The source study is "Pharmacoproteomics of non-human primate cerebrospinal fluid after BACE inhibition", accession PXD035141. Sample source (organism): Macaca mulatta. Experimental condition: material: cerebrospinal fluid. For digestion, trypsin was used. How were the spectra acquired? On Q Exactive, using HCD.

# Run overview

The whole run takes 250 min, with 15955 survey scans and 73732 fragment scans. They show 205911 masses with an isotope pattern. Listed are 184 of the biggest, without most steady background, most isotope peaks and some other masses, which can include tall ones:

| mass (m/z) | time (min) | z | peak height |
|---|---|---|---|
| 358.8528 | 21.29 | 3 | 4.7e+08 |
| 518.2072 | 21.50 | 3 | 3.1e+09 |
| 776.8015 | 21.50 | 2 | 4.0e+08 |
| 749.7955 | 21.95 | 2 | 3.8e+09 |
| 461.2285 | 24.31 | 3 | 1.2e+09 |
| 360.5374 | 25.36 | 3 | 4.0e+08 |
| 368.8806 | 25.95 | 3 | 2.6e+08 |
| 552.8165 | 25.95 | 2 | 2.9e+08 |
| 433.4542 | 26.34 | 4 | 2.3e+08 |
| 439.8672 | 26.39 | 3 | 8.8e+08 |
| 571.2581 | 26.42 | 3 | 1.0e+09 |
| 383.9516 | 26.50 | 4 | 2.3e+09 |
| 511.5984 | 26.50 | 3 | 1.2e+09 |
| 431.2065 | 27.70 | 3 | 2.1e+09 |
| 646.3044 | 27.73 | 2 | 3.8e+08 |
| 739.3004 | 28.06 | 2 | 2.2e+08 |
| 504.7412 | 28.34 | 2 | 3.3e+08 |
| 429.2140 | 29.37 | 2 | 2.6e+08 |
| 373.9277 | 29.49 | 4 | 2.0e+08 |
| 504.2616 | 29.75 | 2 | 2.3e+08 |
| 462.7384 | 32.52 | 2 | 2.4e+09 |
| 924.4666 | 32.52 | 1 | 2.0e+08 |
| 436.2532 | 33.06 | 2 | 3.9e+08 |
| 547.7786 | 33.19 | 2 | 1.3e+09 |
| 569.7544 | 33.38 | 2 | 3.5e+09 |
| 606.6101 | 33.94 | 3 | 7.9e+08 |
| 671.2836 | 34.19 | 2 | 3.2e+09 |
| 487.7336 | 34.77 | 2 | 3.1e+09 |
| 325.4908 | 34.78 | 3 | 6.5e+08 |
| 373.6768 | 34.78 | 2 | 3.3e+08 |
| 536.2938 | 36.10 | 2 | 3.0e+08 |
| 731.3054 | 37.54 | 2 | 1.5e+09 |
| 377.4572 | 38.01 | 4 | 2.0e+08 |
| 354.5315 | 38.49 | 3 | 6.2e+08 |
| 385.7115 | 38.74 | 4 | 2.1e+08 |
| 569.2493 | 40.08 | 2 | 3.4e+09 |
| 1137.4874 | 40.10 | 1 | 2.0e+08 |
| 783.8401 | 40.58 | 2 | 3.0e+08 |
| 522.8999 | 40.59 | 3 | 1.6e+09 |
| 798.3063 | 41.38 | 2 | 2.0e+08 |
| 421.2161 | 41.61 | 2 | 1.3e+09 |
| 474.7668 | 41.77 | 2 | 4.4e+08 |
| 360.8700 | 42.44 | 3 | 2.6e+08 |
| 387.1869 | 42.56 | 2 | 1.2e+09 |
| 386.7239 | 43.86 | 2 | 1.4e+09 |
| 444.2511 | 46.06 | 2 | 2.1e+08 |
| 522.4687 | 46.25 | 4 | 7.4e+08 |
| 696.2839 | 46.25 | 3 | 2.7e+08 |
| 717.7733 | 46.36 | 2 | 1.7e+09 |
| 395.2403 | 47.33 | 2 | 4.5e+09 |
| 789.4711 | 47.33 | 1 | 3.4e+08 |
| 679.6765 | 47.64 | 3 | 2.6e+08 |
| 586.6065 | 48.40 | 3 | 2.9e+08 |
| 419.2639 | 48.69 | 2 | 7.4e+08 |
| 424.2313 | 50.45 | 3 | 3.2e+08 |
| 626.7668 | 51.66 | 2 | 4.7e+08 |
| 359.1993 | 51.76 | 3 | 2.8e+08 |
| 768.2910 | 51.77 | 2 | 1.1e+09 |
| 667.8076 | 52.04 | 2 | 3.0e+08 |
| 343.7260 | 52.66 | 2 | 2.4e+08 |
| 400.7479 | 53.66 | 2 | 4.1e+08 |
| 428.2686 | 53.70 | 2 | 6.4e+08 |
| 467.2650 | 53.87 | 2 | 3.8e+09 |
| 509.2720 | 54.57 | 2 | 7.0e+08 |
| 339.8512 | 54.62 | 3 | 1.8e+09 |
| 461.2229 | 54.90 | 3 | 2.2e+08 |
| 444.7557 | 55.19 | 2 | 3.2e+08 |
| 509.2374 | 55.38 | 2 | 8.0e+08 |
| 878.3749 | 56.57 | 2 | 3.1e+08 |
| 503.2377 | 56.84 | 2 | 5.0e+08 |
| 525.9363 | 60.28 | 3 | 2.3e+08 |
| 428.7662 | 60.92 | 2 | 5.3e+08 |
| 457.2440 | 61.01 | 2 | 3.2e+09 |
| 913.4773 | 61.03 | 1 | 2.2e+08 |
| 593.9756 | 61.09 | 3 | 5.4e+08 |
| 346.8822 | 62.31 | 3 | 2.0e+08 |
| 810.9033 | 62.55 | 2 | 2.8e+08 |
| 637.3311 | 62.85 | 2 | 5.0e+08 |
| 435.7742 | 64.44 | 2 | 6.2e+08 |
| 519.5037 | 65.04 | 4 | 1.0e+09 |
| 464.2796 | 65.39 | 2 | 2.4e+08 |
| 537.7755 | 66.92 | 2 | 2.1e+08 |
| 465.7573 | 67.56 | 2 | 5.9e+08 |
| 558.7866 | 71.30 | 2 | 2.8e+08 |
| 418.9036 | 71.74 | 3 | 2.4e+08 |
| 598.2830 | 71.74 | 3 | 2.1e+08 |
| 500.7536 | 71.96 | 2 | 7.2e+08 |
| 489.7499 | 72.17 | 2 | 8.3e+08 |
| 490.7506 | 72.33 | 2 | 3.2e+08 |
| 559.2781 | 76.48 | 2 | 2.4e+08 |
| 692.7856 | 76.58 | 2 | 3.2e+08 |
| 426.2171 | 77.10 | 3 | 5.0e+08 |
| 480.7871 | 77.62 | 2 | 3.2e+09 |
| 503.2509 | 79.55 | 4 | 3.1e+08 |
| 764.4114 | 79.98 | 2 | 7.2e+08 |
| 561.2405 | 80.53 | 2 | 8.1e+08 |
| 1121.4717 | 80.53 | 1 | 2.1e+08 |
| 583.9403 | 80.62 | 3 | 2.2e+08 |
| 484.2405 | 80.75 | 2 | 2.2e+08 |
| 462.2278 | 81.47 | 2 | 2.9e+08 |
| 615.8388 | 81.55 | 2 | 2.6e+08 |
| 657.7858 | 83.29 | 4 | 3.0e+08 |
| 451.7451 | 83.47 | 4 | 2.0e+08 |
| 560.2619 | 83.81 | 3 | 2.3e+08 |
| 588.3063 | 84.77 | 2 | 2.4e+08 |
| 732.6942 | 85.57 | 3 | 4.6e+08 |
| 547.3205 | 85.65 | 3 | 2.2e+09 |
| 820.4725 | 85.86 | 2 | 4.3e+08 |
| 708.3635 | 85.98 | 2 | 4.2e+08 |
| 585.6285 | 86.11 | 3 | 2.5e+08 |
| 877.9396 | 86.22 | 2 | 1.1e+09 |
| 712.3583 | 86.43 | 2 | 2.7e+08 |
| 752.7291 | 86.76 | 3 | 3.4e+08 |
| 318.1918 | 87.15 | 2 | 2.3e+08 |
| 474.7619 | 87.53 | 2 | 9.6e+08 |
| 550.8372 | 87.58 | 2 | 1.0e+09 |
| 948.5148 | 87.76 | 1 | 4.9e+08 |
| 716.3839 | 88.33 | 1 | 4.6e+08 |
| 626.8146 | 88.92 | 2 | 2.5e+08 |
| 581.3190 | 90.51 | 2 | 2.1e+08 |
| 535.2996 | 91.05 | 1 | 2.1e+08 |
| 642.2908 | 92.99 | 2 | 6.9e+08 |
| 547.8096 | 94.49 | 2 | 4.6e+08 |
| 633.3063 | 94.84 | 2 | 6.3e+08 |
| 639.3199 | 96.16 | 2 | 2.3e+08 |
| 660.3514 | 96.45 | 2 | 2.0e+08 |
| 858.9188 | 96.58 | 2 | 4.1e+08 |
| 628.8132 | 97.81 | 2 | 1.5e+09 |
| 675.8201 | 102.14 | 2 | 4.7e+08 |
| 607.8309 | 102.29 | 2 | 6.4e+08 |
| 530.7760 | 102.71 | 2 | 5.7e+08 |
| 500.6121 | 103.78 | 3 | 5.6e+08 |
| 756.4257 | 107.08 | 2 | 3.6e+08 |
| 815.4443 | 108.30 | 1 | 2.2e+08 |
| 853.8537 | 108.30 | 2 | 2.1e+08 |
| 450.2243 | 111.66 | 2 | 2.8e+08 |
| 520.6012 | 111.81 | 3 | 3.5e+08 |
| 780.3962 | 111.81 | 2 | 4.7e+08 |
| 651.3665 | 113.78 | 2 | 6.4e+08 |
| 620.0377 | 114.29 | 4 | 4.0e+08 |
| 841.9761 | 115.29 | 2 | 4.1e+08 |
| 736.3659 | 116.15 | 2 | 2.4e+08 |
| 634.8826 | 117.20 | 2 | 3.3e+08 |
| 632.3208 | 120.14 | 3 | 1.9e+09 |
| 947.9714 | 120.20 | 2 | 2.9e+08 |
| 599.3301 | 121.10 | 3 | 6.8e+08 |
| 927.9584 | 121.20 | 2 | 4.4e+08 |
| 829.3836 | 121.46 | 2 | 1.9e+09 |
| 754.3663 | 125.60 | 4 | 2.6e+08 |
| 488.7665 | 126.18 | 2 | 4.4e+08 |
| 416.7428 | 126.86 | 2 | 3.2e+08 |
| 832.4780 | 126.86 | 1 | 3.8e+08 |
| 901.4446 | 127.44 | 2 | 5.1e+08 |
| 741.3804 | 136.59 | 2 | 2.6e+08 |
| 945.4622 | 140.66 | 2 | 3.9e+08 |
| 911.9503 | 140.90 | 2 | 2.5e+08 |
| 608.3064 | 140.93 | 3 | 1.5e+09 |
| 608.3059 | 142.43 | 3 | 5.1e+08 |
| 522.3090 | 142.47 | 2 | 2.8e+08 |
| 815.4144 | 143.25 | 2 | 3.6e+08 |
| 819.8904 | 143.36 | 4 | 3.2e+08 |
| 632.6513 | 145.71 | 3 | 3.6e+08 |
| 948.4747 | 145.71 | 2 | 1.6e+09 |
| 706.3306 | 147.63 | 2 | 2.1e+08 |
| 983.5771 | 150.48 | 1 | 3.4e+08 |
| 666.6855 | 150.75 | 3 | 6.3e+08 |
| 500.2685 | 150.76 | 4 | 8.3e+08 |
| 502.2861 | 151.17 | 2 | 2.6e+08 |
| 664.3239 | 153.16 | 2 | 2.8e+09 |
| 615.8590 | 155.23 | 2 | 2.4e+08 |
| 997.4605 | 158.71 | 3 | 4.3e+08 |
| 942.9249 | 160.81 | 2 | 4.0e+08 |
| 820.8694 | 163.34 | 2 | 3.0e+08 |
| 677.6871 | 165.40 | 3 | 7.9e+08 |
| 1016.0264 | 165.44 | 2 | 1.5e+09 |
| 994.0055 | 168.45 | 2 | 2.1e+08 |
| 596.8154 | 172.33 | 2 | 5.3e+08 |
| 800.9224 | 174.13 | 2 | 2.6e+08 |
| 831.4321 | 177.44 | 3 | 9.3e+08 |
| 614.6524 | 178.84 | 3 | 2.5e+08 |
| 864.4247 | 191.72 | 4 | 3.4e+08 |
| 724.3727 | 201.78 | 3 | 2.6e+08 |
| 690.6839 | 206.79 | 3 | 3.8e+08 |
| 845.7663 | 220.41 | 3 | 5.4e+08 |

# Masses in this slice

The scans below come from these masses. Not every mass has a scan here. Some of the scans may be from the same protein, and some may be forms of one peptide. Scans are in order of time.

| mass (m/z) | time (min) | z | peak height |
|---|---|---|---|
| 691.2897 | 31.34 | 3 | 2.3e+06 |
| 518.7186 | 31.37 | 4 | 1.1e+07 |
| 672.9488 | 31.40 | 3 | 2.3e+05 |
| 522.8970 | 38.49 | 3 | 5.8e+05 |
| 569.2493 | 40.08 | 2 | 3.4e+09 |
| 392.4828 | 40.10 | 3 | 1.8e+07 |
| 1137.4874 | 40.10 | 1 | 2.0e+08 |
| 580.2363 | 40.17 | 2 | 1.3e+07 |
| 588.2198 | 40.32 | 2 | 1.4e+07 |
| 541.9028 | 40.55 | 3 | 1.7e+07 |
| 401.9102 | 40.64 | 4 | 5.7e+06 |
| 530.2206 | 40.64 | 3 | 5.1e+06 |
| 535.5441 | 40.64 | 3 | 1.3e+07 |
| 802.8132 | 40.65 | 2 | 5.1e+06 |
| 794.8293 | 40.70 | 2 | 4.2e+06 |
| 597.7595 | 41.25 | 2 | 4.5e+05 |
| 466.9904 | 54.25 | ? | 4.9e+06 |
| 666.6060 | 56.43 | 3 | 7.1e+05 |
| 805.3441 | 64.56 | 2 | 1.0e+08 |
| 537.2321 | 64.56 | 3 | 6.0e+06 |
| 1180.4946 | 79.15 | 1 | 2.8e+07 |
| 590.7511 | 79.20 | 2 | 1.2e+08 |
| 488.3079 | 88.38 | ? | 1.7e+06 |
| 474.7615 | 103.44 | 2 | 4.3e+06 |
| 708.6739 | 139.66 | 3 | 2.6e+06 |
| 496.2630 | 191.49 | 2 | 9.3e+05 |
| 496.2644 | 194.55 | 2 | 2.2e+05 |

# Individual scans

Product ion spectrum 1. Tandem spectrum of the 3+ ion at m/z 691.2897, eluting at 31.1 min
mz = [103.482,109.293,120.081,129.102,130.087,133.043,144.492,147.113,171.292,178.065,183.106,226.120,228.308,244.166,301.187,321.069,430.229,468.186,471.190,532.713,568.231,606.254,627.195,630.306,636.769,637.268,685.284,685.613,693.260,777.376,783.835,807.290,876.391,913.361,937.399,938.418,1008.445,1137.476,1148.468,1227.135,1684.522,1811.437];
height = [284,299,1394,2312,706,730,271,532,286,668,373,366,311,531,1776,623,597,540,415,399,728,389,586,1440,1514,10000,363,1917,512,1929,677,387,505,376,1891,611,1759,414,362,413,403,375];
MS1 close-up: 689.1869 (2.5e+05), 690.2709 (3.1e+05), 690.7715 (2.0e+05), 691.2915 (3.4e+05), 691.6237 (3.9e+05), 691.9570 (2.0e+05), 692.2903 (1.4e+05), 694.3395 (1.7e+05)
Peak annotations: 147.113 = y1+ +K, 244.166 = y2+ +P, 301.187 = y3+ +G, 430.229 = y4+ +E, 630.306 = y6+ +AE, 777.376 = y7+ +F, 937.399 = y8+ +C[Carbamidomethyl], 1008.445 = y9+ +A, 1137.476 = y10+ +E, 783.835 = y14++, 876.391 = y15++ +K[Carbamidomethyl], 321.069 = b2+ +C[Carbamidomethyl]C[Carbamidomethyl], 807.290 = b6+, 468.186 = b7++ +K, 532.713 = b8++ +E, 568.231 = b9++ +A, 129.102 = y1-H2O+, 130.087 = y1-NH3+, 133.043 = a1+, 685.284 = p-H2O+++, 685.613 = p-NH3+++, 120.081 = immonium F
First choice: C[Carbamidomethyl]C[Carbamidomethyl]K[Carbamidomethyl]ADDKEAC[Carbamidomethyl]FAEEGPK (60%) or C[Carbamidomethyl]C[Carbamidomethyl]KADDK[Carbamidomethyl]EAC[Carbamidomethyl]FAEEGPK (10%) or other (30%)

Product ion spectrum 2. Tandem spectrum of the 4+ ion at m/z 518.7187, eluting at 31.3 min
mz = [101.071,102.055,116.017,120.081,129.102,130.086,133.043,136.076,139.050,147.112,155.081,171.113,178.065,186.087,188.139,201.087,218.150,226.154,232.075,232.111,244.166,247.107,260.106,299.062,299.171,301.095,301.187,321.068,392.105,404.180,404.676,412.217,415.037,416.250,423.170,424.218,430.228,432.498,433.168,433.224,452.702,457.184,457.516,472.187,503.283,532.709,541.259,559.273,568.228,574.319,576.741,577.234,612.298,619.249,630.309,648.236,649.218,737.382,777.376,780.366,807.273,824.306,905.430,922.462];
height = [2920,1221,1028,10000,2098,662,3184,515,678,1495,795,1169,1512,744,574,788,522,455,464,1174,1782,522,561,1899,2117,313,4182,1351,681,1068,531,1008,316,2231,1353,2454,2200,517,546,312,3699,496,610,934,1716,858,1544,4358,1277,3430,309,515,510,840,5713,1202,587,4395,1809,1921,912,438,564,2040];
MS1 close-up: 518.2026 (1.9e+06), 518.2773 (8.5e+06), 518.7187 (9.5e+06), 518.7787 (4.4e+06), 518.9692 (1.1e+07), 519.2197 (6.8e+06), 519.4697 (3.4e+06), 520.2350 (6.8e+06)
Peak annotations: 147.112 = y1+ +K, 244.166 = y2+ +P, 301.187 = y3+ +G, 430.228 = y4+ +E, 559.273 = y5+ +E, 630.309 = y6+ +A, 777.376 = y7+ +F, 321.068 = b2+ +C[Carbamidomethyl]C[Carbamidomethyl], 807.273 = b6+, 532.709 = b8++ +KE, 568.228 = b9++ +A, 432.498 = b10+++ +C[Carbamidomethyl], 129.102 = y1-H2O+, 130.086 = y1-NH3+, 226.154 = y2-H2O+, 412.217 = y4-H2O+, 541.259 = y5-H2O+, 612.298 = y6-H2O+, 133.043 = a1+, 155.081 = internal GP, 201.087 = internal EA, 232.075 = internal AC[Carbamidomethyl], 102.055 = immonium E, 120.081 = immonium F
First choice: C[Carbamidomethyl]C[Carbamidomethyl]K[Carbamidomethyl]ADDKEAC[Carbamidomethyl]FAEEGPK (60%) or other (40%)

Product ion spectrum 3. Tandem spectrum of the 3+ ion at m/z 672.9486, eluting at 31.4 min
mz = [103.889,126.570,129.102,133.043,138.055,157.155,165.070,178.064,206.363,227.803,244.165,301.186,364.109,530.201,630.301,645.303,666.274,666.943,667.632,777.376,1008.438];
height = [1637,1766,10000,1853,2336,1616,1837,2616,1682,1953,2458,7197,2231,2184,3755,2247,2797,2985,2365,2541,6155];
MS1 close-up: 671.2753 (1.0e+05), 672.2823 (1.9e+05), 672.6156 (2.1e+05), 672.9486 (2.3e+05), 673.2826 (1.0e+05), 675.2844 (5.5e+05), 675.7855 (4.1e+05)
Peak annotations: 244.165 = y2+ +PK, 301.186 = y3+ +G, 630.301 = y6+ +AEE, 777.376 = y7+ +F, 1008.438 = y9+ +AC[Carbamidomethyl], 129.102 = y1-H2O+, 133.043 = a1+, 666.274 = p-H2O+++
First choice: C[Carbamidomethyl]C[Carbamidomethyl]KADDKEAC[Carbamidomethyl]FAEEGPK selected as M+2 (90%)

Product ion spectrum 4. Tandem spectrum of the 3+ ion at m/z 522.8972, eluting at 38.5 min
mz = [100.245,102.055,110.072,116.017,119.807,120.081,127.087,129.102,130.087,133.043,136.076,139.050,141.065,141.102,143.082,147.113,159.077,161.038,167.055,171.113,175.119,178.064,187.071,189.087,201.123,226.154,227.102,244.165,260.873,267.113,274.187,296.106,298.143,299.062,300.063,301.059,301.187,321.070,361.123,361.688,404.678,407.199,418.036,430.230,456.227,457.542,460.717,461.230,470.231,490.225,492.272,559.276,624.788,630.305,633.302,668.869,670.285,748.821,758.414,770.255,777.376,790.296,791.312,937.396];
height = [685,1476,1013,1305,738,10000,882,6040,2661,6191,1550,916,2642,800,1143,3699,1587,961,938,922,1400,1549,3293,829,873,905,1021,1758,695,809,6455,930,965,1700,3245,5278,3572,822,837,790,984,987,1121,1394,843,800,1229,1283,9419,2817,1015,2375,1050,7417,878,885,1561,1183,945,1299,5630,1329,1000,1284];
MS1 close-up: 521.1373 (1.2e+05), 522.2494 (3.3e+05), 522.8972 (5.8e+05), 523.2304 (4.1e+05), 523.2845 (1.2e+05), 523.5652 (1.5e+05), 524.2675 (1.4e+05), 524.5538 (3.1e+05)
Peak annotations: 147.113 = y1+ +K, 244.165 = y2+ +P, 301.187 = y3+ +G, 430.230 = y4+ +E, 559.276 = y5+ +E, 630.305 = y6+ +A, 777.376 = y7+ +F, 937.396 = y8+ +C[Carbamidomethyl], 633.302 = y11++ +KEA, 187.071 = b2+ +AD, 790.296 = b7+, 129.102 = y1-H2O+, 130.087 = y1-NH3+, 226.154 = y2-H2O+, 624.788 = y11-NH3++, 159.077 = a2+, 102.055 = immonium E, 120.081 = immonium F, 133.043 = immonium C(cam)
First choice: ADDKEAC[Carbamidomethyl]FAEEGPK (99%)

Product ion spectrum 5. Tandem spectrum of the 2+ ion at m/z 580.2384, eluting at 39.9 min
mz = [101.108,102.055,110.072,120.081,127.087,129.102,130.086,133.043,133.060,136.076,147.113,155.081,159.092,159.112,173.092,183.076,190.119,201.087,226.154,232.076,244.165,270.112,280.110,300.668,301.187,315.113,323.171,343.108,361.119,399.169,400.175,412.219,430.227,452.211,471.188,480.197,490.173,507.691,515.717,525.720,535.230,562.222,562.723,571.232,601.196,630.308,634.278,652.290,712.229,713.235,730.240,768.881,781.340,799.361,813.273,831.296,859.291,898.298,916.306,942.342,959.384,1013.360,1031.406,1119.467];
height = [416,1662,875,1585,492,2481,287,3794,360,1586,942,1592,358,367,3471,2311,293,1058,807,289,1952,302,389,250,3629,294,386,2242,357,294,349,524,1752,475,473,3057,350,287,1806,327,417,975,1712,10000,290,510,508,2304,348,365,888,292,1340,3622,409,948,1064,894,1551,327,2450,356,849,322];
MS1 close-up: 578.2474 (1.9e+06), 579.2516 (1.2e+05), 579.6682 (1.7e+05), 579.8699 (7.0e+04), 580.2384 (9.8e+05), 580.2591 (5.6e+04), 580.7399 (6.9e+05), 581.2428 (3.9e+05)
Relative to scan 4, the neutral mass is about 407.21 Da lighter. Recurring here: scan 4's y1+, y2+, y3+ and y4+.
Peak annotations: 147.113 = y1+ +K, 244.165 = y2+ +P, 301.187 = y3+ +G, 430.227 = y4+ +E, 652.290 = y6+ +AE[Cation:Na], 799.361 = y7+ +F, 959.384 = y8+ +C[Carbamidomethyl], 480.197 = y8++, 515.717 = y9++ +A, 201.087 = b2+ +EA, 361.119 = b3+ +C[Carbamidomethyl], 730.240 = b6+ +FAE[Cation:Na], 859.291 = b7+ +E, 916.306 = b8+ +G, 1013.360 = b9+ +P, 129.102 = y1-H2O+, 130.086 = y1-NH3+, 226.154 = y2-H2O+, 412.219 = y4-H2O+, 634.278 = y6-H2O+, 781.340 = y7-H2O+, 471.188 = y8-H2O++, 183.076 = b2-H2O+, 343.108 = b3-H2O+, 490.173 = b4-H2O+, 712.229 = b6-H2O+, 898.298 = b8-H2O+, 102.055 = a1+, 173.092 = a2+, 831.296 = a7+, 571.232 = p-H2O++, 127.087 = internal GP-CO, 155.081 = internal GP, 232.076 = internal AC[Carbamidomethyl], 101.108 = immonium K, 120.081 = immonium F, 133.043 = immonium C(cam)
First choice: EAC[Carbamidomethyl]FAEEGPK + a sodium ion in place of a proton (+21.982 Da) (site open) (90%)

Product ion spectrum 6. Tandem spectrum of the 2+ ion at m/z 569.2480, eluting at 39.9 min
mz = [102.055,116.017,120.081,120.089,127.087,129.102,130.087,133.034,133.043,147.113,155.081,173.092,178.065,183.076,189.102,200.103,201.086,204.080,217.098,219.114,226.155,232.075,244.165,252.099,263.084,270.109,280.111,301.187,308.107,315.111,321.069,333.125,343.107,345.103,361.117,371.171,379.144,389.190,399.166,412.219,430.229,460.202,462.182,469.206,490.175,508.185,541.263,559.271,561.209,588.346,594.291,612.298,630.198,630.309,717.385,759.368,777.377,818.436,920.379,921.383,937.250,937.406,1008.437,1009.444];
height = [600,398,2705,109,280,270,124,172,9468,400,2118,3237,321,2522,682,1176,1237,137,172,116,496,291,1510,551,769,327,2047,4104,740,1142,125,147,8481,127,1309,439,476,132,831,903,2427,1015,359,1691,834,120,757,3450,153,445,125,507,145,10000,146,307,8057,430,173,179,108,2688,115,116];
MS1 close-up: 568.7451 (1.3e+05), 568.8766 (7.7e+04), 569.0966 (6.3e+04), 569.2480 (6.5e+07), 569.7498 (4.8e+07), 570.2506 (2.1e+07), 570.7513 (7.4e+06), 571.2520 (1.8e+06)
Relative to scan 5, this peptide measures about 21.98 Da lighter. Recurring here: scan 5's b2+, b3+, y1+, y2+, y3+ and y4+. Moved by the same mass, divided by the ion's charge: that scan's y6+ to 630.309, y7+ to 777.377, y8+ to 937.406, y8++ to 469.206.
Peak annotations: 147.113 = y1+ +K, 244.165 = y2+ +P, 301.187 = y3+ +G, 430.229 = y4+ +E, 559.271 = y5+ +E, 630.309 = y6+ +A, 777.377 = y7+ +F, 389.190 = y7++, 937.406 = y8+ +C[Carbamidomethyl], 469.206 = y8++, 1008.437 = y9+ +A, 201.086 = b2+ +EA, 361.117 = b3+ +C[Carbamidomethyl], 508.185 = b4+ +F, 129.102 = y1-H2O+, 130.087 = y1-NH3+, 226.155 = y2-H2O+, 412.219 = y4-H2O+, 541.263 = y5-H2O+, 612.298 = y6-H2O+, 759.368 = y7-H2O+, 920.379 = y8-NH3+, 460.202 = y8-H2O++, 183.076 = b2-H2O+, 343.107 = b3-H2O+, 490.175 = b4-H2O+, 561.209 = b5-H2O+, 102.055 = a1+, 173.092 = a2+, 333.125 = a3+, 127.087 = internal GP-CO, 155.081 = internal GP, 204.080 = internal AC[Carbamidomethyl]-CO, 219.114 = internal FA, 232.075 = internal AC[Carbamidomethyl], 280.111 = internal C[Carbamidomethyl]F-CO, 308.107 = internal C[Carbamidomethyl]F, 379.144 = internal AC[Carbamidomethyl]F, 120.081 = immonium F, 133.043 = immonium C(cam), 921.383 = y8-NH3+ isotope, 1009.444 = y9+ isotope
First choice: EAC[Carbamidomethyl]FAEEGPK (99%)

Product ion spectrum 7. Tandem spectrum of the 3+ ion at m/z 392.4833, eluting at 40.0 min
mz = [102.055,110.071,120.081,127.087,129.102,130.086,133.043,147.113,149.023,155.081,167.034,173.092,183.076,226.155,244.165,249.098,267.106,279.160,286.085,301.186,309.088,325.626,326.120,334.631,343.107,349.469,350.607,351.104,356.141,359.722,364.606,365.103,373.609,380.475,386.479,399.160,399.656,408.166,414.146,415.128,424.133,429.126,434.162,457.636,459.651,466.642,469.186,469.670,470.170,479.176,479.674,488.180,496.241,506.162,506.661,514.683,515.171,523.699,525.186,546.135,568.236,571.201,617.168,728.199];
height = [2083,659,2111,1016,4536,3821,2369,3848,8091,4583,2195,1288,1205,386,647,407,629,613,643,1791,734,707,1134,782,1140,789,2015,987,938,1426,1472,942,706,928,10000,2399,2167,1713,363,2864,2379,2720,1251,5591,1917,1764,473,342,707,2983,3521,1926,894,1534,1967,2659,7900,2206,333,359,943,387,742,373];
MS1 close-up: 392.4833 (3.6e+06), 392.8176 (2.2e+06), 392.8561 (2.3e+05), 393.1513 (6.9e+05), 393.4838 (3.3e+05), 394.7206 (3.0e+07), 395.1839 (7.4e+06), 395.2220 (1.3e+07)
Against scan 6, this peptide measures about 37.95 Da heavier. Recurring here: that scan's y1+, y2+ and y3+. Moved by the same mass, divided by the ion's charge: scan 6's y7++ to 408.166, y8++ to 488.180.
Peak annotations: 147.113 = y1+ +K, 244.165 = y2+ +P, 301.186 = y3+ +G, 334.631 = y6++ +AE[Cation:Ca]E, 408.166 = y7++ +F, 488.180 = y8++ +C[Carbamidomethyl], 523.699 = y9++ +A, 349.469 = y9+++, 129.102 = y1-H2O+, 130.086 = y1-NH3+, 226.155 = y2-H2O+, 325.626 = y6-H2O++, 326.120 = y6-NH3++, 399.160 = y7-H2O++, 399.656 = y7-NH3++, 479.176 = y8-H2O++, 183.076 = b2-H2O+, 343.107 = b3-H2O+, 728.199 = b6-H2O+, 102.055 = a1+, 173.092 = a2+, 386.479 = p-H2O+++, 546.135 = internal C[Carbamidomethyl]FAE[Cation:Ca], 120.081 = immonium F, 133.043 = immonium C(cam), 479.674 = y8-H2O++ isotope
First choice: EAC[Carbamidomethyl]FAEEGPK + a calcium ion in place of two protons (+37.947 Da) (site open) (90%)

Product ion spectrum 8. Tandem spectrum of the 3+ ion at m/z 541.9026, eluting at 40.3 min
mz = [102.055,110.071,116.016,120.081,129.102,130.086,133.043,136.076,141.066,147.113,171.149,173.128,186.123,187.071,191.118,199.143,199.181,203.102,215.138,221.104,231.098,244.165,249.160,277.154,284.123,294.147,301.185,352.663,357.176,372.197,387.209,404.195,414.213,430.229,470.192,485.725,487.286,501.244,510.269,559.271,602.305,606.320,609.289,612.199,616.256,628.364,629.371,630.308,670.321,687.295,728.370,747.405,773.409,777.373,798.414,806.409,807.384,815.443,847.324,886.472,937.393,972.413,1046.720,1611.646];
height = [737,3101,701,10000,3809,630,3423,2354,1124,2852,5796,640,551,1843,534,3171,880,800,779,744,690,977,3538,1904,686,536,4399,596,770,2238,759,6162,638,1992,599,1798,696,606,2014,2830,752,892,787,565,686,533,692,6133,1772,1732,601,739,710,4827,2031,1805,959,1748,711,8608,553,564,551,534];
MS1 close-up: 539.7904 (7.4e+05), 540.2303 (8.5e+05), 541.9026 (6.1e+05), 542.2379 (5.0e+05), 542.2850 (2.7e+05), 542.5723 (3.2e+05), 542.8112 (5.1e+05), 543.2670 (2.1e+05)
Compared with scan 4, the neutral mass is about 57.02 Da heavier. The peaks in common include that scan's b2+, y1+, y2+, y3+, y4+, y5+, y6+ and y7+. Shifted by that mass: scan 4's b7+ to 847.324.
Peak annotations: 147.113 = y1+ +K, 244.165 = y2+ +P, 301.185 = y3+ +G, 430.229 = y4+ +E, 559.271 = y5+ +E, 630.308 = y6+ +A, 777.373 = y7+ +F, 187.071 = b2+ +AD, 616.256 = b5+ +DK[Carbamidomethyl]E, 687.295 = b6+ +A, 847.324 = b7+ +C[Carbamidomethyl], 129.102 = y1-H2O+, 130.086 = y1-NH3+, 470.192 = b4-NH3+, 284.123 = internal EGP, 102.055 = immonium E, 120.081 = immonium F, 133.043 = immonium C(cam)
First choice: ADDK[Carbamidomethyl]EAC[Carbamidomethyl]FAEEGPK (65%) or ADDKE[Carbamidomethyl]AC[Carbamidomethyl]FAEEGPK (5%) or other (30%)

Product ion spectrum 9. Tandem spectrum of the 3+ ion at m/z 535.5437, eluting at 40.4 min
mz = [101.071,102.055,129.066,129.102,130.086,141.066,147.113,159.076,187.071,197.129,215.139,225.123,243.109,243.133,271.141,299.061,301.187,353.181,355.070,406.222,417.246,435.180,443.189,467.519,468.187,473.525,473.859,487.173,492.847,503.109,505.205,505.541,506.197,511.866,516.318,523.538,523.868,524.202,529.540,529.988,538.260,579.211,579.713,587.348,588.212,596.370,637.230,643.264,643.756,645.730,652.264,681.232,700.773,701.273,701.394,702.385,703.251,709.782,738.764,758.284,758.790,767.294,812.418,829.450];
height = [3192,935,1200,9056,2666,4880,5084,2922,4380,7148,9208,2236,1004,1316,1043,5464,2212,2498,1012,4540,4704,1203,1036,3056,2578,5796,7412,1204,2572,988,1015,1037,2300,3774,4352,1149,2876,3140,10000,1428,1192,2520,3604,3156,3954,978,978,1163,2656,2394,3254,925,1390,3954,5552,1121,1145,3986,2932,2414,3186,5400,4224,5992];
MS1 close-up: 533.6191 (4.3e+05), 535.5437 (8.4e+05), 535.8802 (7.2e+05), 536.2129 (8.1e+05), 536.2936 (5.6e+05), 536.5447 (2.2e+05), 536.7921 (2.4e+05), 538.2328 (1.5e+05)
Relative to scan 4, this peptide measures about 37.94 Da heavier. Shared peaks include that scan's b2+, y1+ and y3+. Moved by the same mass, divided by the ion's charge: scan 4's y11++ to 652.264.
Peak annotations: 147.113 = y1+ +K, 301.187 = y3+ +GP, 652.264 = y11++, 435.180 = y11+++, 709.782 = y12++ +D, 473.525 = y12+++, 767.294 = y13++ +D, 511.866 = y13+++, 187.071 = b2+ +AD, 681.232 = b12++, 129.102 = y1-H2O+, 130.086 = y1-NH3+, 579.211 = y5-H2O+, 579.713 = y10-NH3++, 643.264 = y11-H2O++, 643.756 = y11-NH3++, 700.773 = y12-H2O++, 701.273 = y12-NH3++, 758.284 = y13-H2O++, 758.790 = y13-NH3++, 159.076 = a2+, 529.540 = p-H2O+++, 102.055 = immonium E, 473.859 = y12+++ isotope
First choice: ADDKEAC[Carbamidomethyl]FAEEGPK with a calcium ion in place of two protons (+37.947 Da); the site is not settled (90%)

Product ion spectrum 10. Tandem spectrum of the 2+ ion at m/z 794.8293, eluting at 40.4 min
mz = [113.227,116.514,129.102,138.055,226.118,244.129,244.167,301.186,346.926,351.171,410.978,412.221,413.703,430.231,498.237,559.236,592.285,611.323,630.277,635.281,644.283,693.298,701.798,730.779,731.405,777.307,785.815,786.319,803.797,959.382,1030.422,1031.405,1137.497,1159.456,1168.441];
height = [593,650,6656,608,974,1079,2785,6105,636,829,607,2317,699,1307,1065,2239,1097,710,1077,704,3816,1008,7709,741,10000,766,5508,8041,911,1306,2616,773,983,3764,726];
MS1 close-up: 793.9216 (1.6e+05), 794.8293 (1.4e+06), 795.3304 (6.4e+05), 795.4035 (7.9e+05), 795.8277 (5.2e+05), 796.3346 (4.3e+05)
Against scan 4, this peptide measures about 21.97 Da heavier. Recurring here: scan 4's y2+, y3+ and y4+. Moved by the same mass, divided by the ion's charge: that scan's y8+ to 959.382, y11++ to 644.283.
Peak annotations: 244.167 = y2+ +PK, 301.186 = y3+ +G, 430.231 = y4+ +E, 959.382 = y8+, 1030.422 = y9+ +A, 644.283 = y11++ +KE, 701.798 = y12++ +D, 559.236 = b5+, 630.277 = b6+ +A, 1159.456 = b10+, 129.102 = y1-H2O+, 412.221 = y4-H2O+, 635.281 = y11-H2O++, 693.298 = y12-NH3++, 785.815 = p-H2O++, 786.319 = p-NH3++, 244.129 = internal DK
First choice: ADDKEAC[Carbamidomethyl]FAEEGPK and a sodium ion in place of a proton (+21.982 Da), position not fixed by the fragments (90%)

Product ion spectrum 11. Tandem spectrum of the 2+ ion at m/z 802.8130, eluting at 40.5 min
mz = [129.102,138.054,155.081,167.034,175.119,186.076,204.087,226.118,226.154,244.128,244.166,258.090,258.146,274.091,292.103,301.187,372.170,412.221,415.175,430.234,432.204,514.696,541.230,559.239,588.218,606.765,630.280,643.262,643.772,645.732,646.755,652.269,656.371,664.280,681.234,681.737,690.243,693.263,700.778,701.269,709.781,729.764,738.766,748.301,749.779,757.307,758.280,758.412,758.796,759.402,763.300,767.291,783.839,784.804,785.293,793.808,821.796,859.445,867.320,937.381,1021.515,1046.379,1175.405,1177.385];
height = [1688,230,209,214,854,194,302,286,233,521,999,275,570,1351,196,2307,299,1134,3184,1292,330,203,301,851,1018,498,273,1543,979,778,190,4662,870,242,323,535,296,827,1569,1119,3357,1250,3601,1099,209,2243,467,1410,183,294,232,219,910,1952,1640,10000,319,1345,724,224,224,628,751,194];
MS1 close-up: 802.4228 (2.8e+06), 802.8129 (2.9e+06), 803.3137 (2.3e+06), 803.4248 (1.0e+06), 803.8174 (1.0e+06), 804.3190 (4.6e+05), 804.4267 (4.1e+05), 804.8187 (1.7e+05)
Same neutral mass as scan 9, at another charge and at about the same time. The peaks in common include that scan's b12++, y3+, y11++, y12++ and y13++.
Peak annotations: 244.166 = y2+ +PK, 301.187 = y3+ +G, 430.234 = y4+ +E, 1046.379 = y9+, 588.218 = y10++ +E, 652.269 = y11++ +K, 709.781 = y12++ +D, 767.291 = y13++ +D, 559.239 = b5+, 630.280 = b6+ +A, 937.381 = b8+ +C[Carbamidomethyl]F, 1175.405 = b10+ +AE[Cation:Ca], 681.234 = b12++ +EG, 729.764 = b13++ +P, 129.102 = y1-H2O+, 226.154 = y2-H2O+, 412.221 = y4-H2O+, 514.696 = y9-H2O++, 643.262 = y11-H2O++, 700.778 = y12-H2O++, 701.269 = y12-NH3++, 758.280 = y13-H2O++, 758.796 = y13-NH3++, 541.230 = b5-H2O+, 793.808 = p-H2O++, 155.081 = internal GP, 244.128 = internal DK, 258.146 = internal KE, 681.737 = b12++ isotope
First choice: ADDKEAC[Carbamidomethyl]FAEEGPK plus a calcium ion in place of two protons (+37.947 Da), site not determined (90%)

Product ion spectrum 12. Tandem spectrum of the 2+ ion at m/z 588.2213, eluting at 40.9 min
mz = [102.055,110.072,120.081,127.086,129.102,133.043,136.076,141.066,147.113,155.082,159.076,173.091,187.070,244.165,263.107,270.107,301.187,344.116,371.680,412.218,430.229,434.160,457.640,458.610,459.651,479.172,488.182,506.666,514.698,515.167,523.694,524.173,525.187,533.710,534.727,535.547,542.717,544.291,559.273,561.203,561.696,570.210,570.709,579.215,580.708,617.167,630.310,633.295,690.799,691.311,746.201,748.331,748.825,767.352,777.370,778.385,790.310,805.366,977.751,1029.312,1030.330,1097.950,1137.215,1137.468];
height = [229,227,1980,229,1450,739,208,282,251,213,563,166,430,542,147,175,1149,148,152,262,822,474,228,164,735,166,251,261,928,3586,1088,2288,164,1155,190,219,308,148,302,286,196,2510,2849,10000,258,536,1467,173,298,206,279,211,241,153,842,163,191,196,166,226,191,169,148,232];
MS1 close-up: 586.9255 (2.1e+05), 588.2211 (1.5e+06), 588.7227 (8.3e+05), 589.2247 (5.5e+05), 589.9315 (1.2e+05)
The same neutral mass as scan 7, at another charge. A modification may sit on another residue here, which would move the fragments between the two sites. Recurring here: that scan's y1+, y2+ and y3+.
Peak annotations: 147.113 = y1+ +K, 244.165 = y2+ +P, 301.187 = y3+ +G, 430.229 = y4+ +E, 559.273 = y5+ +E, 630.310 = y6+ +A, 777.370 = y7+ +F, 617.167 = b5+, 746.201 = b6+ +E, 129.102 = y1-H2O+, 412.218 = y4-H2O+, 579.215 = p-H2O++, 127.086 = internal GP-CO, 155.082 = internal GP, 159.076 = internal EG-CO, 187.070 = internal EG, 102.055 = immonium E, 120.081 = immonium F, 133.043 = immonium C(cam)
First choice: EAC[Carbamidomethyl]FAEEGPK plus a calcium ion in place of two protons (+37.947 Da), site not determined (90%)

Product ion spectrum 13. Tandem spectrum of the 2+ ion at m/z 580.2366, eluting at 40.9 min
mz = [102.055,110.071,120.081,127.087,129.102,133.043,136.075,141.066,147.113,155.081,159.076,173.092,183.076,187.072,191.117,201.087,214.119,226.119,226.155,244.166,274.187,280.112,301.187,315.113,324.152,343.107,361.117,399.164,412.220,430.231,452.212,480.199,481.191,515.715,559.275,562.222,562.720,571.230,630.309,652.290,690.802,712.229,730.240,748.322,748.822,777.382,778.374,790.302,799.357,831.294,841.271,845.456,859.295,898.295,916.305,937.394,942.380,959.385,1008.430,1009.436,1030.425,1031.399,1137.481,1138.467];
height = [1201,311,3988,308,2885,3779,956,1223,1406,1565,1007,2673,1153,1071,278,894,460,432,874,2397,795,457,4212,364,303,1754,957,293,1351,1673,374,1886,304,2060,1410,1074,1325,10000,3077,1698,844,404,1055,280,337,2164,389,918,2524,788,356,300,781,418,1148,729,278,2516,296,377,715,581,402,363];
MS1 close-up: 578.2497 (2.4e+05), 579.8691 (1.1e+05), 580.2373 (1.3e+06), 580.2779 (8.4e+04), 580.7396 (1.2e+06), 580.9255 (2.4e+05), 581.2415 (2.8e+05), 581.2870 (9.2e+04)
Peak annotations: none
First choice: not identified

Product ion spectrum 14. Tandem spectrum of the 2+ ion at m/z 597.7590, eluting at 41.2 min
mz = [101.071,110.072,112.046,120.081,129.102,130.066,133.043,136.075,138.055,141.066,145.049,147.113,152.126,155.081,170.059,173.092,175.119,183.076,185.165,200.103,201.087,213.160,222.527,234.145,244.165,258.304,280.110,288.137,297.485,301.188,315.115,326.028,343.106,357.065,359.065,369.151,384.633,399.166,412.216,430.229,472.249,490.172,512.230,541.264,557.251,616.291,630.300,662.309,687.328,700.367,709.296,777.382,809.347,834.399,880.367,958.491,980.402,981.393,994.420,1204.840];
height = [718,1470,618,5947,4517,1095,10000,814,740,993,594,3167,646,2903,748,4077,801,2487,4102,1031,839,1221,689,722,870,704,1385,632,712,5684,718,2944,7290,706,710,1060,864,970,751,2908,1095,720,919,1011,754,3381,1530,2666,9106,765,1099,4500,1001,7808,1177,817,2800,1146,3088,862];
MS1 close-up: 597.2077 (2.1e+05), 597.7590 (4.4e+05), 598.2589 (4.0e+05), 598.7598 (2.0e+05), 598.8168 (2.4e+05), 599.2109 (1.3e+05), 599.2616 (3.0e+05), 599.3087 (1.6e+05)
Compared with scan 6, the neutral mass is about 57.02 Da heavier. Recurring here: that scan's b2+, y1+, y2+, y3+ and y4+. Moved by the same mass: that scan's y5+ to 616.291, y6+ to 687.328, y7+ to 834.399, y8+ to 994.420.
Peak annotations: 147.113 = y1+ +K, 244.165 = y2+ +P, 301.188 = y3+ +G, 430.229 = y4+ +E, 616.291 = y5+ +E[Carbamidomethyl], 687.328 = y6+ +A, 834.399 = y7+ +F, 994.420 = y8+ +C[Carbamidomethyl], 201.087 = b2+ +EA, 129.102 = y1-H2O+, 412.216 = y4-H2O+, 183.076 = b2-H2O+, 343.106 = b3-H2O+, 490.172 = b4-H2O+, 173.092 = a2+, 155.081 = internal GP, 120.081 = immonium F, 133.043 = immonium C(cam)
First choice: EAC[Carbamidomethyl]FAE[Carbamidomethyl]EGPK (75%) or other (25%)

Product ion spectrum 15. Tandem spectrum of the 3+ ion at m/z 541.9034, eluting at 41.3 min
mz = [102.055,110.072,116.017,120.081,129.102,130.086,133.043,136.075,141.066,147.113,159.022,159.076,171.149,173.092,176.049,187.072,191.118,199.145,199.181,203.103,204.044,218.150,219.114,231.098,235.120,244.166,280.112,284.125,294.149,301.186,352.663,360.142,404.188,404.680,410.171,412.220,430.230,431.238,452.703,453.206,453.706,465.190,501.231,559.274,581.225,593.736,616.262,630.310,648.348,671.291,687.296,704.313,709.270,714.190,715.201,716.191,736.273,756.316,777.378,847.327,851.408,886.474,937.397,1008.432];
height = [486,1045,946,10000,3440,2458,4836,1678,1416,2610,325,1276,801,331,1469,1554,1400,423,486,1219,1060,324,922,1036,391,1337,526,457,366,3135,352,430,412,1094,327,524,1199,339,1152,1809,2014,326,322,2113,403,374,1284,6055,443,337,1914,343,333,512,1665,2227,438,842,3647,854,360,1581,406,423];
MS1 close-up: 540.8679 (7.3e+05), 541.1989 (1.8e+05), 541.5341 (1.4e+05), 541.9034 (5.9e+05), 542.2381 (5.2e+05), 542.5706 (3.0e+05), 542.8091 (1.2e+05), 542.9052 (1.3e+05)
Relative to scan 4, this peptide measures about 57.02 Da heavier. Recurring here: that scan's b2+, y1+, y2+, y3+, y4+, y5+, y6+ and y7+. Moved by the same mass: that scan's b7+ to 847.327.
Peak annotations: 147.113 = y1+ +K, 244.166 = y2+ +P, 301.186 = y3+ +G, 430.230 = y4+ +E, 559.274 = y5+ +E, 630.310 = y6+ +A, 777.378 = y7+ +F, 187.072 = b2+ +AD, 616.262 = b5+ +DK[Carbamidomethyl]E, 687.296 = b6+ +A, 847.327 = b7+ +C[Carbamidomethyl], 129.102 = y1-H2O+, 130.086 = y1-NH3+, 412.220 = y4-H2O+, 159.076 = a2+, 191.118 = internal FA-CO, 219.114 = internal FA, 284.125 = internal EGP, 501.231 = internal DK[Carbamidomethyl]EA, 102.055 = immonium E, 120.081 = immonium F, 133.043 = immonium C(cam)
First choice: ADDK[Carbamidomethyl]EAC[Carbamidomethyl]FAEEGPK (65%) or ADDKE[Carbamidomethyl]AC[Carbamidomethyl]FAEEGPK (5%) or other (30%)

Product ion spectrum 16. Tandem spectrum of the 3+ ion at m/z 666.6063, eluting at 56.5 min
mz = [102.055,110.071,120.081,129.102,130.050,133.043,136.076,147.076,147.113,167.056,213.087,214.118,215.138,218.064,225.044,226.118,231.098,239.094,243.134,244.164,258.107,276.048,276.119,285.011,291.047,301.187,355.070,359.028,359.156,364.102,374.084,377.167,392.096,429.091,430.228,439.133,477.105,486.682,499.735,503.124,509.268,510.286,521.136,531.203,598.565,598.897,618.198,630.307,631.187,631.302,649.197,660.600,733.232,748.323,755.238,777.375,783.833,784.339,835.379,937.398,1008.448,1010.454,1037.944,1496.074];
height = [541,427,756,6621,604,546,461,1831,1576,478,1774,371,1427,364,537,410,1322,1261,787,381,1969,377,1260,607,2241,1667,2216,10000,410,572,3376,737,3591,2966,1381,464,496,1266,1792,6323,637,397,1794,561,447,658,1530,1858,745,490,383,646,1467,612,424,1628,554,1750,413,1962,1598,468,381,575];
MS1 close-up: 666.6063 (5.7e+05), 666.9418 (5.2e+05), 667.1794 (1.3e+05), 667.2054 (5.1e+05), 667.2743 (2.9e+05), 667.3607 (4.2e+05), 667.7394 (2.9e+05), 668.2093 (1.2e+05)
Compared with scan 4, this peptide measures about 431.13 Da heavier. The peaks in common include scan 4's y1+, y2+, y3+, y4+, y6+, y7+ and y8+. Moved by the same mass: scan 4's b2+ to 618.198 (b5+ here).
Peak annotations: 147.113 = y1+ +K, 244.164 = y2+ +P, 301.187 = y3+ +G, 430.228 = y4+ +E, 630.307 = y6+ +AE, 777.375 = y7+ +F, 937.398 = y8+ +C[Carbamidomethyl], 1008.448 = y9+ +A, 748.323 = y13++, 783.833 = y14++ +A, 618.198 = b5+, 733.232 = b6+ +D, 531.203 = b9++ +KEA, 129.102 = y1-H2O+, 486.682 = b8-H2O++, 276.048 = a2+, 660.600 = p-H2O+++, 359.156 = internal DDK, 102.055 = immonium E, 120.081 = immonium F, 133.043 = immonium C(cam)
First choice: C[Pyro-carbamidomethyl]C[Carbamidomethyl]KADDKEAC[Carbamidomethyl]FAEEGPK (75%) or other (25%)

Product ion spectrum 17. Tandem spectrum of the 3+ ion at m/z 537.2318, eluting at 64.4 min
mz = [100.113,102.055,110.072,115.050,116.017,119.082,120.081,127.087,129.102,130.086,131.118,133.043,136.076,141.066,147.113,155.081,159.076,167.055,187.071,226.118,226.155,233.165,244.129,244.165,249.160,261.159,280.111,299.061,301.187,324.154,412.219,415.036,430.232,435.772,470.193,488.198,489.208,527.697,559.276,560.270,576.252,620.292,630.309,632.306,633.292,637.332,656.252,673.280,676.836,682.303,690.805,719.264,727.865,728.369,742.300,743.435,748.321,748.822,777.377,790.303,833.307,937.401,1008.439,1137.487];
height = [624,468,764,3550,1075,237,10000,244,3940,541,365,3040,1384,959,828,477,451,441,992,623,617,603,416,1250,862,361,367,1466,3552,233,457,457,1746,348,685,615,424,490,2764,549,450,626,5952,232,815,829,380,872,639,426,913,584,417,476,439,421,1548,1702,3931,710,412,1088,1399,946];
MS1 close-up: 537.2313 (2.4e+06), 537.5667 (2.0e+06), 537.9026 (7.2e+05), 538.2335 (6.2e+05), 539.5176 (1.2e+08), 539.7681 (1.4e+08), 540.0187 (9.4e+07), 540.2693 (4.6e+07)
Compared with scan 4, the neutral mass is about 43.00 Da heavier. The peaks in common include scan 4's y2+, y3+, y4+, y5+, y6+, y7+, y8+ and y11++. Shifted by that mass: that scan's b7+ to 833.307.
Peak annotations: 147.113 = y1+ +K, 244.165 = y2+ +P, 301.187 = y3+ +G, 430.232 = y4+ +E, 559.276 = y5+ +E, 630.309 = y6+ +A, 777.377 = y7+ +F, 937.401 = y8+ +C[Carbamidomethyl], 1008.439 = y9+ +A, 1137.487 = y10+ +E, 633.292 = y11++ +K, 690.805 = y12++ +D, 748.321 = y13++ +D, 115.050 = b1+ +[Carbamyl]-A, 673.280 = b6+, 833.307 = b7+ +C[Carbamidomethyl], 129.102 = y1-H2O+, 130.086 = y1-NH3+, 226.155 = y2-H2O+, 412.219 = y4-H2O+, 682.303 = y12-NH3++, 656.252 = b6-NH3+, 127.087 = internal GP-CO, 155.081 = internal GP, 159.076 = internal EG-CO, 187.071 = internal EG, 244.129 = internal DK, 488.198 = internal DDKE, 102.055 = immonium E, 120.081 = immonium F, 133.043 = immonium C(cam), 748.822 = y13++ isotope
First choice: [Carbamyl]-ADDKEAC[Carbamidomethyl]FAEEGPK (85%) or other (15%)

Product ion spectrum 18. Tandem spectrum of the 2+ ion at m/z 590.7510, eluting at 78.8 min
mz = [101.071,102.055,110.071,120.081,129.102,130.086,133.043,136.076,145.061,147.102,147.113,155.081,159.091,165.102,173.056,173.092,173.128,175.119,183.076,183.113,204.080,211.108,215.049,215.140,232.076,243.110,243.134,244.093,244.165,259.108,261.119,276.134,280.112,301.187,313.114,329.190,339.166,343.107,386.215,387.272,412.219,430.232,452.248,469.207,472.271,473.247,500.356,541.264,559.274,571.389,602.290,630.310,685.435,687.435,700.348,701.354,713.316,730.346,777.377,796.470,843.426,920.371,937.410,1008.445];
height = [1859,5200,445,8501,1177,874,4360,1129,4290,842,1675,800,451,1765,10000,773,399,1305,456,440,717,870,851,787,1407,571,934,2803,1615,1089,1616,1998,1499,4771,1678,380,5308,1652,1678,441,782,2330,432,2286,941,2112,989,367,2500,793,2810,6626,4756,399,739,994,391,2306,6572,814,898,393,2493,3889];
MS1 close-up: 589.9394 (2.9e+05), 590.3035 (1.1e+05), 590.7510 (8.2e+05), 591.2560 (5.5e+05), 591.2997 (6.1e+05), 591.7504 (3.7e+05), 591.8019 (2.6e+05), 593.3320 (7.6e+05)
Relative to scan 6, this peptide measures about 43.01 Da heavier. Shared peaks include scan 6's y3+, y4+, y5+, y6+, y7+, y8+, y8++ and y9+. Moved by the same mass: scan 6's b2+ to 244.093.
Peak annotations: 147.113 = y1+ +K, 244.165 = y2+ +P, 301.187 = y3+ +G, 430.232 = y4+ +E, 559.274 = y5+ +E, 630.310 = y6+ +A, 777.377 = y7+ +F, 937.410 = y8+ +C[Carbamidomethyl], 469.207 = y8++, 1008.445 = y9+ +A, 173.056 = b1+ +[Carbamyl]-E, 244.093 = b2+ +A, 129.102 = y1-H2O+, 130.086 = y1-NH3+, 412.219 = y4-H2O+, 541.264 = y5-H2O+, 145.061 = a1+, 155.081 = internal GP, 204.080 = internal AC[Carbamidomethyl]-CO, 232.076 = internal AC[Carbamidomethyl], 102.055 = immonium E, 120.081 = immonium F, 133.043 = immonium C(cam)
First choice: [Carbamyl]-EAC[Carbamidomethyl]FAEEGPK (90%)

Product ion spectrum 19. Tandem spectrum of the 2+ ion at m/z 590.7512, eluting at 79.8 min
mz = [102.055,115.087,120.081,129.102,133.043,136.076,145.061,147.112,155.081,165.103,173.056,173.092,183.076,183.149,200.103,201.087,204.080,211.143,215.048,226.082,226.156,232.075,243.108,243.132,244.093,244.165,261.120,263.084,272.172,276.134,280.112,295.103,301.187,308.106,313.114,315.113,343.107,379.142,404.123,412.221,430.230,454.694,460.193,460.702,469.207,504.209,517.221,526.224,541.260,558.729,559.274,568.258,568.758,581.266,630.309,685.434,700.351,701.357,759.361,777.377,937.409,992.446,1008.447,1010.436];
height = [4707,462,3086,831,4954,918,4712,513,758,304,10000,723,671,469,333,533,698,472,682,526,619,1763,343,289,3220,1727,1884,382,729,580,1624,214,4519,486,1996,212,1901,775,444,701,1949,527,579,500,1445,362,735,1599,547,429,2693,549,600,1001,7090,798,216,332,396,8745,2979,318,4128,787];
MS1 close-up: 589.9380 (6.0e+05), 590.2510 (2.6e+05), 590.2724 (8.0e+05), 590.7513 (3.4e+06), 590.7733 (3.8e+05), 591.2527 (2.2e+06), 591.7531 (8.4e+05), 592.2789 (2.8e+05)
The same precursor as scan 18. The peaks in common include scan 18's y3+, y4+, y5+, y6+, y7+, y8+, y8++ and y9+.
Peak annotations: 147.112 = y1+ +K, 244.165 = y2+ +P, 301.187 = y3+ +G, 430.230 = y4+ +E, 559.274 = y5+ +E, 630.309 = y6+ +A, 777.377 = y7+ +F, 937.409 = y8+ +C[Carbamidomethyl], 469.207 = y8++, 1008.447 = y9+ +A, 173.056 = b1+ +[Carbamyl]-E, 244.093 = b2+ +A, 404.123 = b3+ +C[Carbamidomethyl], 129.102 = y1-H2O+, 226.156 = y2-H2O+, 412.221 = y4-H2O+, 541.260 = y5-H2O+, 759.361 = y7-H2O+, 226.082 = b2-H2O+, 145.061 = a1+, 155.081 = internal GP, 173.092 = internal AE-CO, 183.076 = internal AE-H2O, 201.087 = internal AE, 204.080 = internal AC[Carbamidomethyl]-CO, 232.075 = internal AC[Carbamidomethyl], 280.112 = internal C[Carbamidomethyl]F-CO, 308.106 = internal C[Carbamidomethyl]F, 379.142 = internal AC[Carbamidomethyl]F, 102.055 = immonium E, 120.081 = immonium F, 133.043 = immonium C(cam)
First choice: [Carbamyl]-EAC[Carbamidomethyl]FAEEGPK (90%)

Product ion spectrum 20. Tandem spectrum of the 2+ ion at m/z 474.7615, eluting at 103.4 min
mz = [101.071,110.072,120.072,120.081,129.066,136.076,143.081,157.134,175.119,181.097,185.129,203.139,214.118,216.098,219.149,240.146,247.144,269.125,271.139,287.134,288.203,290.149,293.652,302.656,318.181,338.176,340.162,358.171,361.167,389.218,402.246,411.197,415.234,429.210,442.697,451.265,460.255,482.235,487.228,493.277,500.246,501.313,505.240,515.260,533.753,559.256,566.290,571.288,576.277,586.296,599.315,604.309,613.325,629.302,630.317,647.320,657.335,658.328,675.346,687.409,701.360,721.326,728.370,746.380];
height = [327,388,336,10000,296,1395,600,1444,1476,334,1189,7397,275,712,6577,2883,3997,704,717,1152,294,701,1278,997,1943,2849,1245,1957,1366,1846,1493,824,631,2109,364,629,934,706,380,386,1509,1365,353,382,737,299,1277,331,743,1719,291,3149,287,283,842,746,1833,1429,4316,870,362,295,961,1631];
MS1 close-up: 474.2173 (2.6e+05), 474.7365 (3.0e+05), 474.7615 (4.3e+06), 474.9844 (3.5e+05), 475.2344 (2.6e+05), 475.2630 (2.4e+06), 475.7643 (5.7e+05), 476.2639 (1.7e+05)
Peak annotations: 203.139 = y2+ +LA, 247.144 = b2+ +FV, 318.181 = b3+ +A, 389.218 = b4+ +A, 604.309 = b6+ +SQ, 675.346 = b7+ +A, 746.380 = b8+ +A, 185.129 = y2-H2O+, 613.325 = y7-H2O+, 586.296 = b6-H2O+, 657.335 = b7-H2O+, 728.370 = b8-H2O+, 219.149 = a2+, 143.081 = internal AA, 216.098 = internal SQ, 269.125 = internal ASQ-H2O, 271.139 = internal QAA, 287.134 = internal ASQ, 358.171 = internal AASQ, 101.071 = immonium Q, 120.081 = immonium F
First choice: FVAASQAALA (99%)

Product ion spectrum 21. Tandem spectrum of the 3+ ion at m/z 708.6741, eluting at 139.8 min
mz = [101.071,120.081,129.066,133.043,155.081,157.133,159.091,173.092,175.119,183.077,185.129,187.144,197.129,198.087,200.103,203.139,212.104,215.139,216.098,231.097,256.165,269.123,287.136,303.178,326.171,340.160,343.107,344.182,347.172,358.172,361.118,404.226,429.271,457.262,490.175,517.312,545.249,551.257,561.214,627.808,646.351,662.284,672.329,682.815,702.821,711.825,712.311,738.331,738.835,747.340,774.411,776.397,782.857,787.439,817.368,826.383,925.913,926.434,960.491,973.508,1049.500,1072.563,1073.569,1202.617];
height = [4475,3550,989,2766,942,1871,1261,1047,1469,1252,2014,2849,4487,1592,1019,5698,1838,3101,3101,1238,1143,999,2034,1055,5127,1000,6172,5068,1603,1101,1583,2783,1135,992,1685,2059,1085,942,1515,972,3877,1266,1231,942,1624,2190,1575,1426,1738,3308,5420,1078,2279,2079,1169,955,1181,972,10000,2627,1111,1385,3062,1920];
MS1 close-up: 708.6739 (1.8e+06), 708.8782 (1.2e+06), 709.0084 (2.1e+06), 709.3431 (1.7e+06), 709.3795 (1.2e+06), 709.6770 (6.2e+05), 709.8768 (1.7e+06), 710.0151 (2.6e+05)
Peak annotations: 203.139 = y2+ +LA, 361.118 = b3+ +EAC[Carbamidomethyl], 662.284 = b11++, 711.825 = b12++ +V, 747.340 = b13++ +A, 782.857 = b14++ +A, 826.383 = b15++ +S, 925.913 = b17++ +QA, 185.129 = y2-H2O+, 256.165 = y3-H2O+, 183.077 = b2-H2O+, 343.107 = b3-H2O+, 490.175 = b4-H2O+, 561.214 = b5-H2O+, 702.821 = b12-H2O++, 738.331 = b13-H2O++, 738.835 = b13-NH3++, 817.368 = b15-H2O++, 173.092 = a2+, 269.123 = internal ASQ-H2O, 287.136 = internal ASQ, 358.172 = internal AASQ, 101.071 = immonium Q, 120.081 = immonium F, 133.043 = immonium C(cam)
First choice: EAC[Carbamidomethyl]FAEEGPK[Carbamidomethyl]FVAASQAALA (35%) or other (65%)

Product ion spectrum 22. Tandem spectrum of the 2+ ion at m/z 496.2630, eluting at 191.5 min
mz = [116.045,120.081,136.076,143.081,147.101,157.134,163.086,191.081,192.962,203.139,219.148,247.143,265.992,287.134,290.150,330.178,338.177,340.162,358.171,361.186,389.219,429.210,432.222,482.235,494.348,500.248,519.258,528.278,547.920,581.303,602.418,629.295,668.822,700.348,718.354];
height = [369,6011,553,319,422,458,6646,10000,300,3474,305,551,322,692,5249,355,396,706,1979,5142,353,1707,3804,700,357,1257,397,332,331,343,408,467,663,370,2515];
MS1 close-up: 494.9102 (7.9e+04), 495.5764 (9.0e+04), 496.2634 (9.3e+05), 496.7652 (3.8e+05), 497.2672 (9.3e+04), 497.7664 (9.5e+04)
Compared with scan 20, this peptide measures about 43.00 Da heavier. Recurring here: scan 20's y2+. Moved by the same mass: scan 20's b2+ to 290.150, b3+ to 361.186, b4+ to 432.222, b7+ to 718.354.
Peak annotations: 203.139 = y2+ +LA, 191.081 = b1+ +[Carbamyl]-F, 290.150 = b2+ +V, 361.186 = b3+ +A, 432.222 = b4+ +A, 519.258 = b5+ +S, 718.354 = b7+ +QA, 700.348 = b7-H2O+, 163.086 = a1+, 143.081 = internal AA, 287.134 = internal ASQ, 358.171 = internal AASQ, 120.081 = immonium F
First choice: [Carbamyl]-FVAASQAALA (90%)

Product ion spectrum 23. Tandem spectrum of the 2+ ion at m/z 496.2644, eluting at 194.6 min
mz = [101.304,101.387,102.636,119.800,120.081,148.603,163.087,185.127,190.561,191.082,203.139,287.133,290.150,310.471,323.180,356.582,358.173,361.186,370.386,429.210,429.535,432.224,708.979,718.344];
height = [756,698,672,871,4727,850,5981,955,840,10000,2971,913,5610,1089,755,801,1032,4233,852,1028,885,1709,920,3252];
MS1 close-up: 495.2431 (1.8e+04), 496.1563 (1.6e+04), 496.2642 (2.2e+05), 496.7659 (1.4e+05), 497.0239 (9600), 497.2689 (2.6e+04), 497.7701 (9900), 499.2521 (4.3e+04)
Same precursor as scan 22, but 3 min later. The peaks in common include scan 22's b1+, b2+, b3+, b4+, b7+ and y2+.
Peak annotations: 203.139 = y2+ +LA, 191.082 = b1+ +[Carbamyl]-F, 290.150 = b2+ +V, 361.186 = b3+ +A, 432.224 = b4+ +A, 718.344 = b7+ +SQA, 185.127 = y2-H2O+, 163.087 = a1+, 287.133 = internal ASQ, 358.173 = internal AASQ, 120.081 = immonium F
First choice: [Carbamyl]-FVAASQAALA (90%)

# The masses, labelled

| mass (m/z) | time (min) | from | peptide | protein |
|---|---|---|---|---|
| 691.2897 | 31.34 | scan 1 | C[Carbamidomethyl]C[Carbamidomethyl]K[Carbamidomethyl]ADDKEAC[Carbamidomethyl]FAEEGPK (uncertain) | ALB, if the peptide is right |
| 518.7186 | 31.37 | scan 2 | C[Carbamidomethyl]C[Carbamidomethyl]K[Carbamidomethyl]ADDKEAC[Carbamidomethyl]FAEEGPK (uncertain) | ALB, if the peptide is right |
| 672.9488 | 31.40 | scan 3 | C[Carbamidomethyl]C[Carbamidomethyl]KADDKEAC[Carbamidomethyl]FAEEGPK selected as M+2 | ALB |
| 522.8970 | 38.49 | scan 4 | ADDKEAC[Carbamidomethyl]FAEEGPK | ALB |
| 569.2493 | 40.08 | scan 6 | EAC[Carbamidomethyl]FAEEGPK | ALB |
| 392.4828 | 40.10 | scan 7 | EAC[Carbamidomethyl]FAEEGPK with a calcium ion in place of two protons (+37.947 Da); the site is not settled | ALB |
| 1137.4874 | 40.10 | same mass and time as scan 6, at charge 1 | EAC[Carbamidomethyl]FAEEGPK | ALB |
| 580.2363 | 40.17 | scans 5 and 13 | EAC[Carbamidomethyl]FAEEGPK, carrying a sodium ion in place of a proton (+21.982 Da) at an undetermined site | ALB |
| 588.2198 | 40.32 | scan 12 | EAC[Carbamidomethyl]FAEEGPK with a calcium ion in place of two protons (+37.947 Da); the site is not settled | ALB |
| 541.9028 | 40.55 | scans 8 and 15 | ADDK[Carbamidomethyl]EAC[Carbamidomethyl]FAEEGPK (uncertain) | ALB, if the peptide is right |
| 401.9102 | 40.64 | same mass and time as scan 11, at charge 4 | ADDKEAC[Carbamidomethyl]FAEEGPK + a calcium ion in place of two protons (+37.947 Da) (site open) | ALB |
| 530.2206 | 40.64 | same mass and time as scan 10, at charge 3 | ADDKEAC[Carbamidomethyl]FAEEGPK + a sodium ion in place of a proton (+21.982 Da) (site open) | ALB |
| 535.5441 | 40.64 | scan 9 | ADDKEAC[Carbamidomethyl]FAEEGPK plus a calcium ion in place of two protons (+37.947 Da), site not determined | ALB |
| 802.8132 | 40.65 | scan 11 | ADDKEAC[Carbamidomethyl]FAEEGPK with a calcium ion in place of two protons (+37.947 Da) (unlocalised) | ALB |
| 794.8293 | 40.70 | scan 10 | ADDKEAC[Carbamidomethyl]FAEEGPK plus a sodium ion in place of a proton (+21.982 Da), site not determined | ALB |
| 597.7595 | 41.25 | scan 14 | EAC[Carbamidomethyl]FAE[Carbamidomethyl]EGPK (uncertain) | ALB, if the peptide is right |
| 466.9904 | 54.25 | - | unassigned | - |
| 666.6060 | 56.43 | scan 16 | C[Pyro-carbamidomethyl]C[Carbamidomethyl]KADDKEAC[Carbamidomethyl]FAEEGPK (uncertain) | ALB, if the peptide is right |
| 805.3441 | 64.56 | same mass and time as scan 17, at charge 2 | [Carbamyl]-ADDKEAC[Carbamidomethyl]FAEEGPK | ALB |
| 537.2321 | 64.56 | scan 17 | [Carbamyl]-ADDKEAC[Carbamidomethyl]FAEEGPK | ALB |
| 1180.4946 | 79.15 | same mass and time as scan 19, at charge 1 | [Carbamyl]-EAC[Carbamidomethyl]FAEEGPK | ALB |
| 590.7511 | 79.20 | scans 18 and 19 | [Carbamyl]-EAC[Carbamidomethyl]FAEEGPK | ALB |
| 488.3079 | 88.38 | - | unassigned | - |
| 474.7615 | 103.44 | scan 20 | FVAASQAALA | ALB |
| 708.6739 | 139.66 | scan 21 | EAC[Carbamidomethyl]FAEEGPK[Carbamidomethyl]FVAASQAALA (only a guess) | ALB, if the peptide is right |
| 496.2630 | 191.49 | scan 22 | [Carbamyl]-FVAASQAALA | ALB |
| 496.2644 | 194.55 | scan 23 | [Carbamyl]-FVAASQAALA | ALB |

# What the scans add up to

- Scans 3, 4, 5, 6, 7, 9, 10, 11, 12, 17, 18, 19, 20, 22 and 23: 4 peptides of Albumin (ALB, Q28522). These scans cover residues 574-600 of its 600 residues. Scans 1, 2, 8, 14, 15, 16 and 21 may belong here too.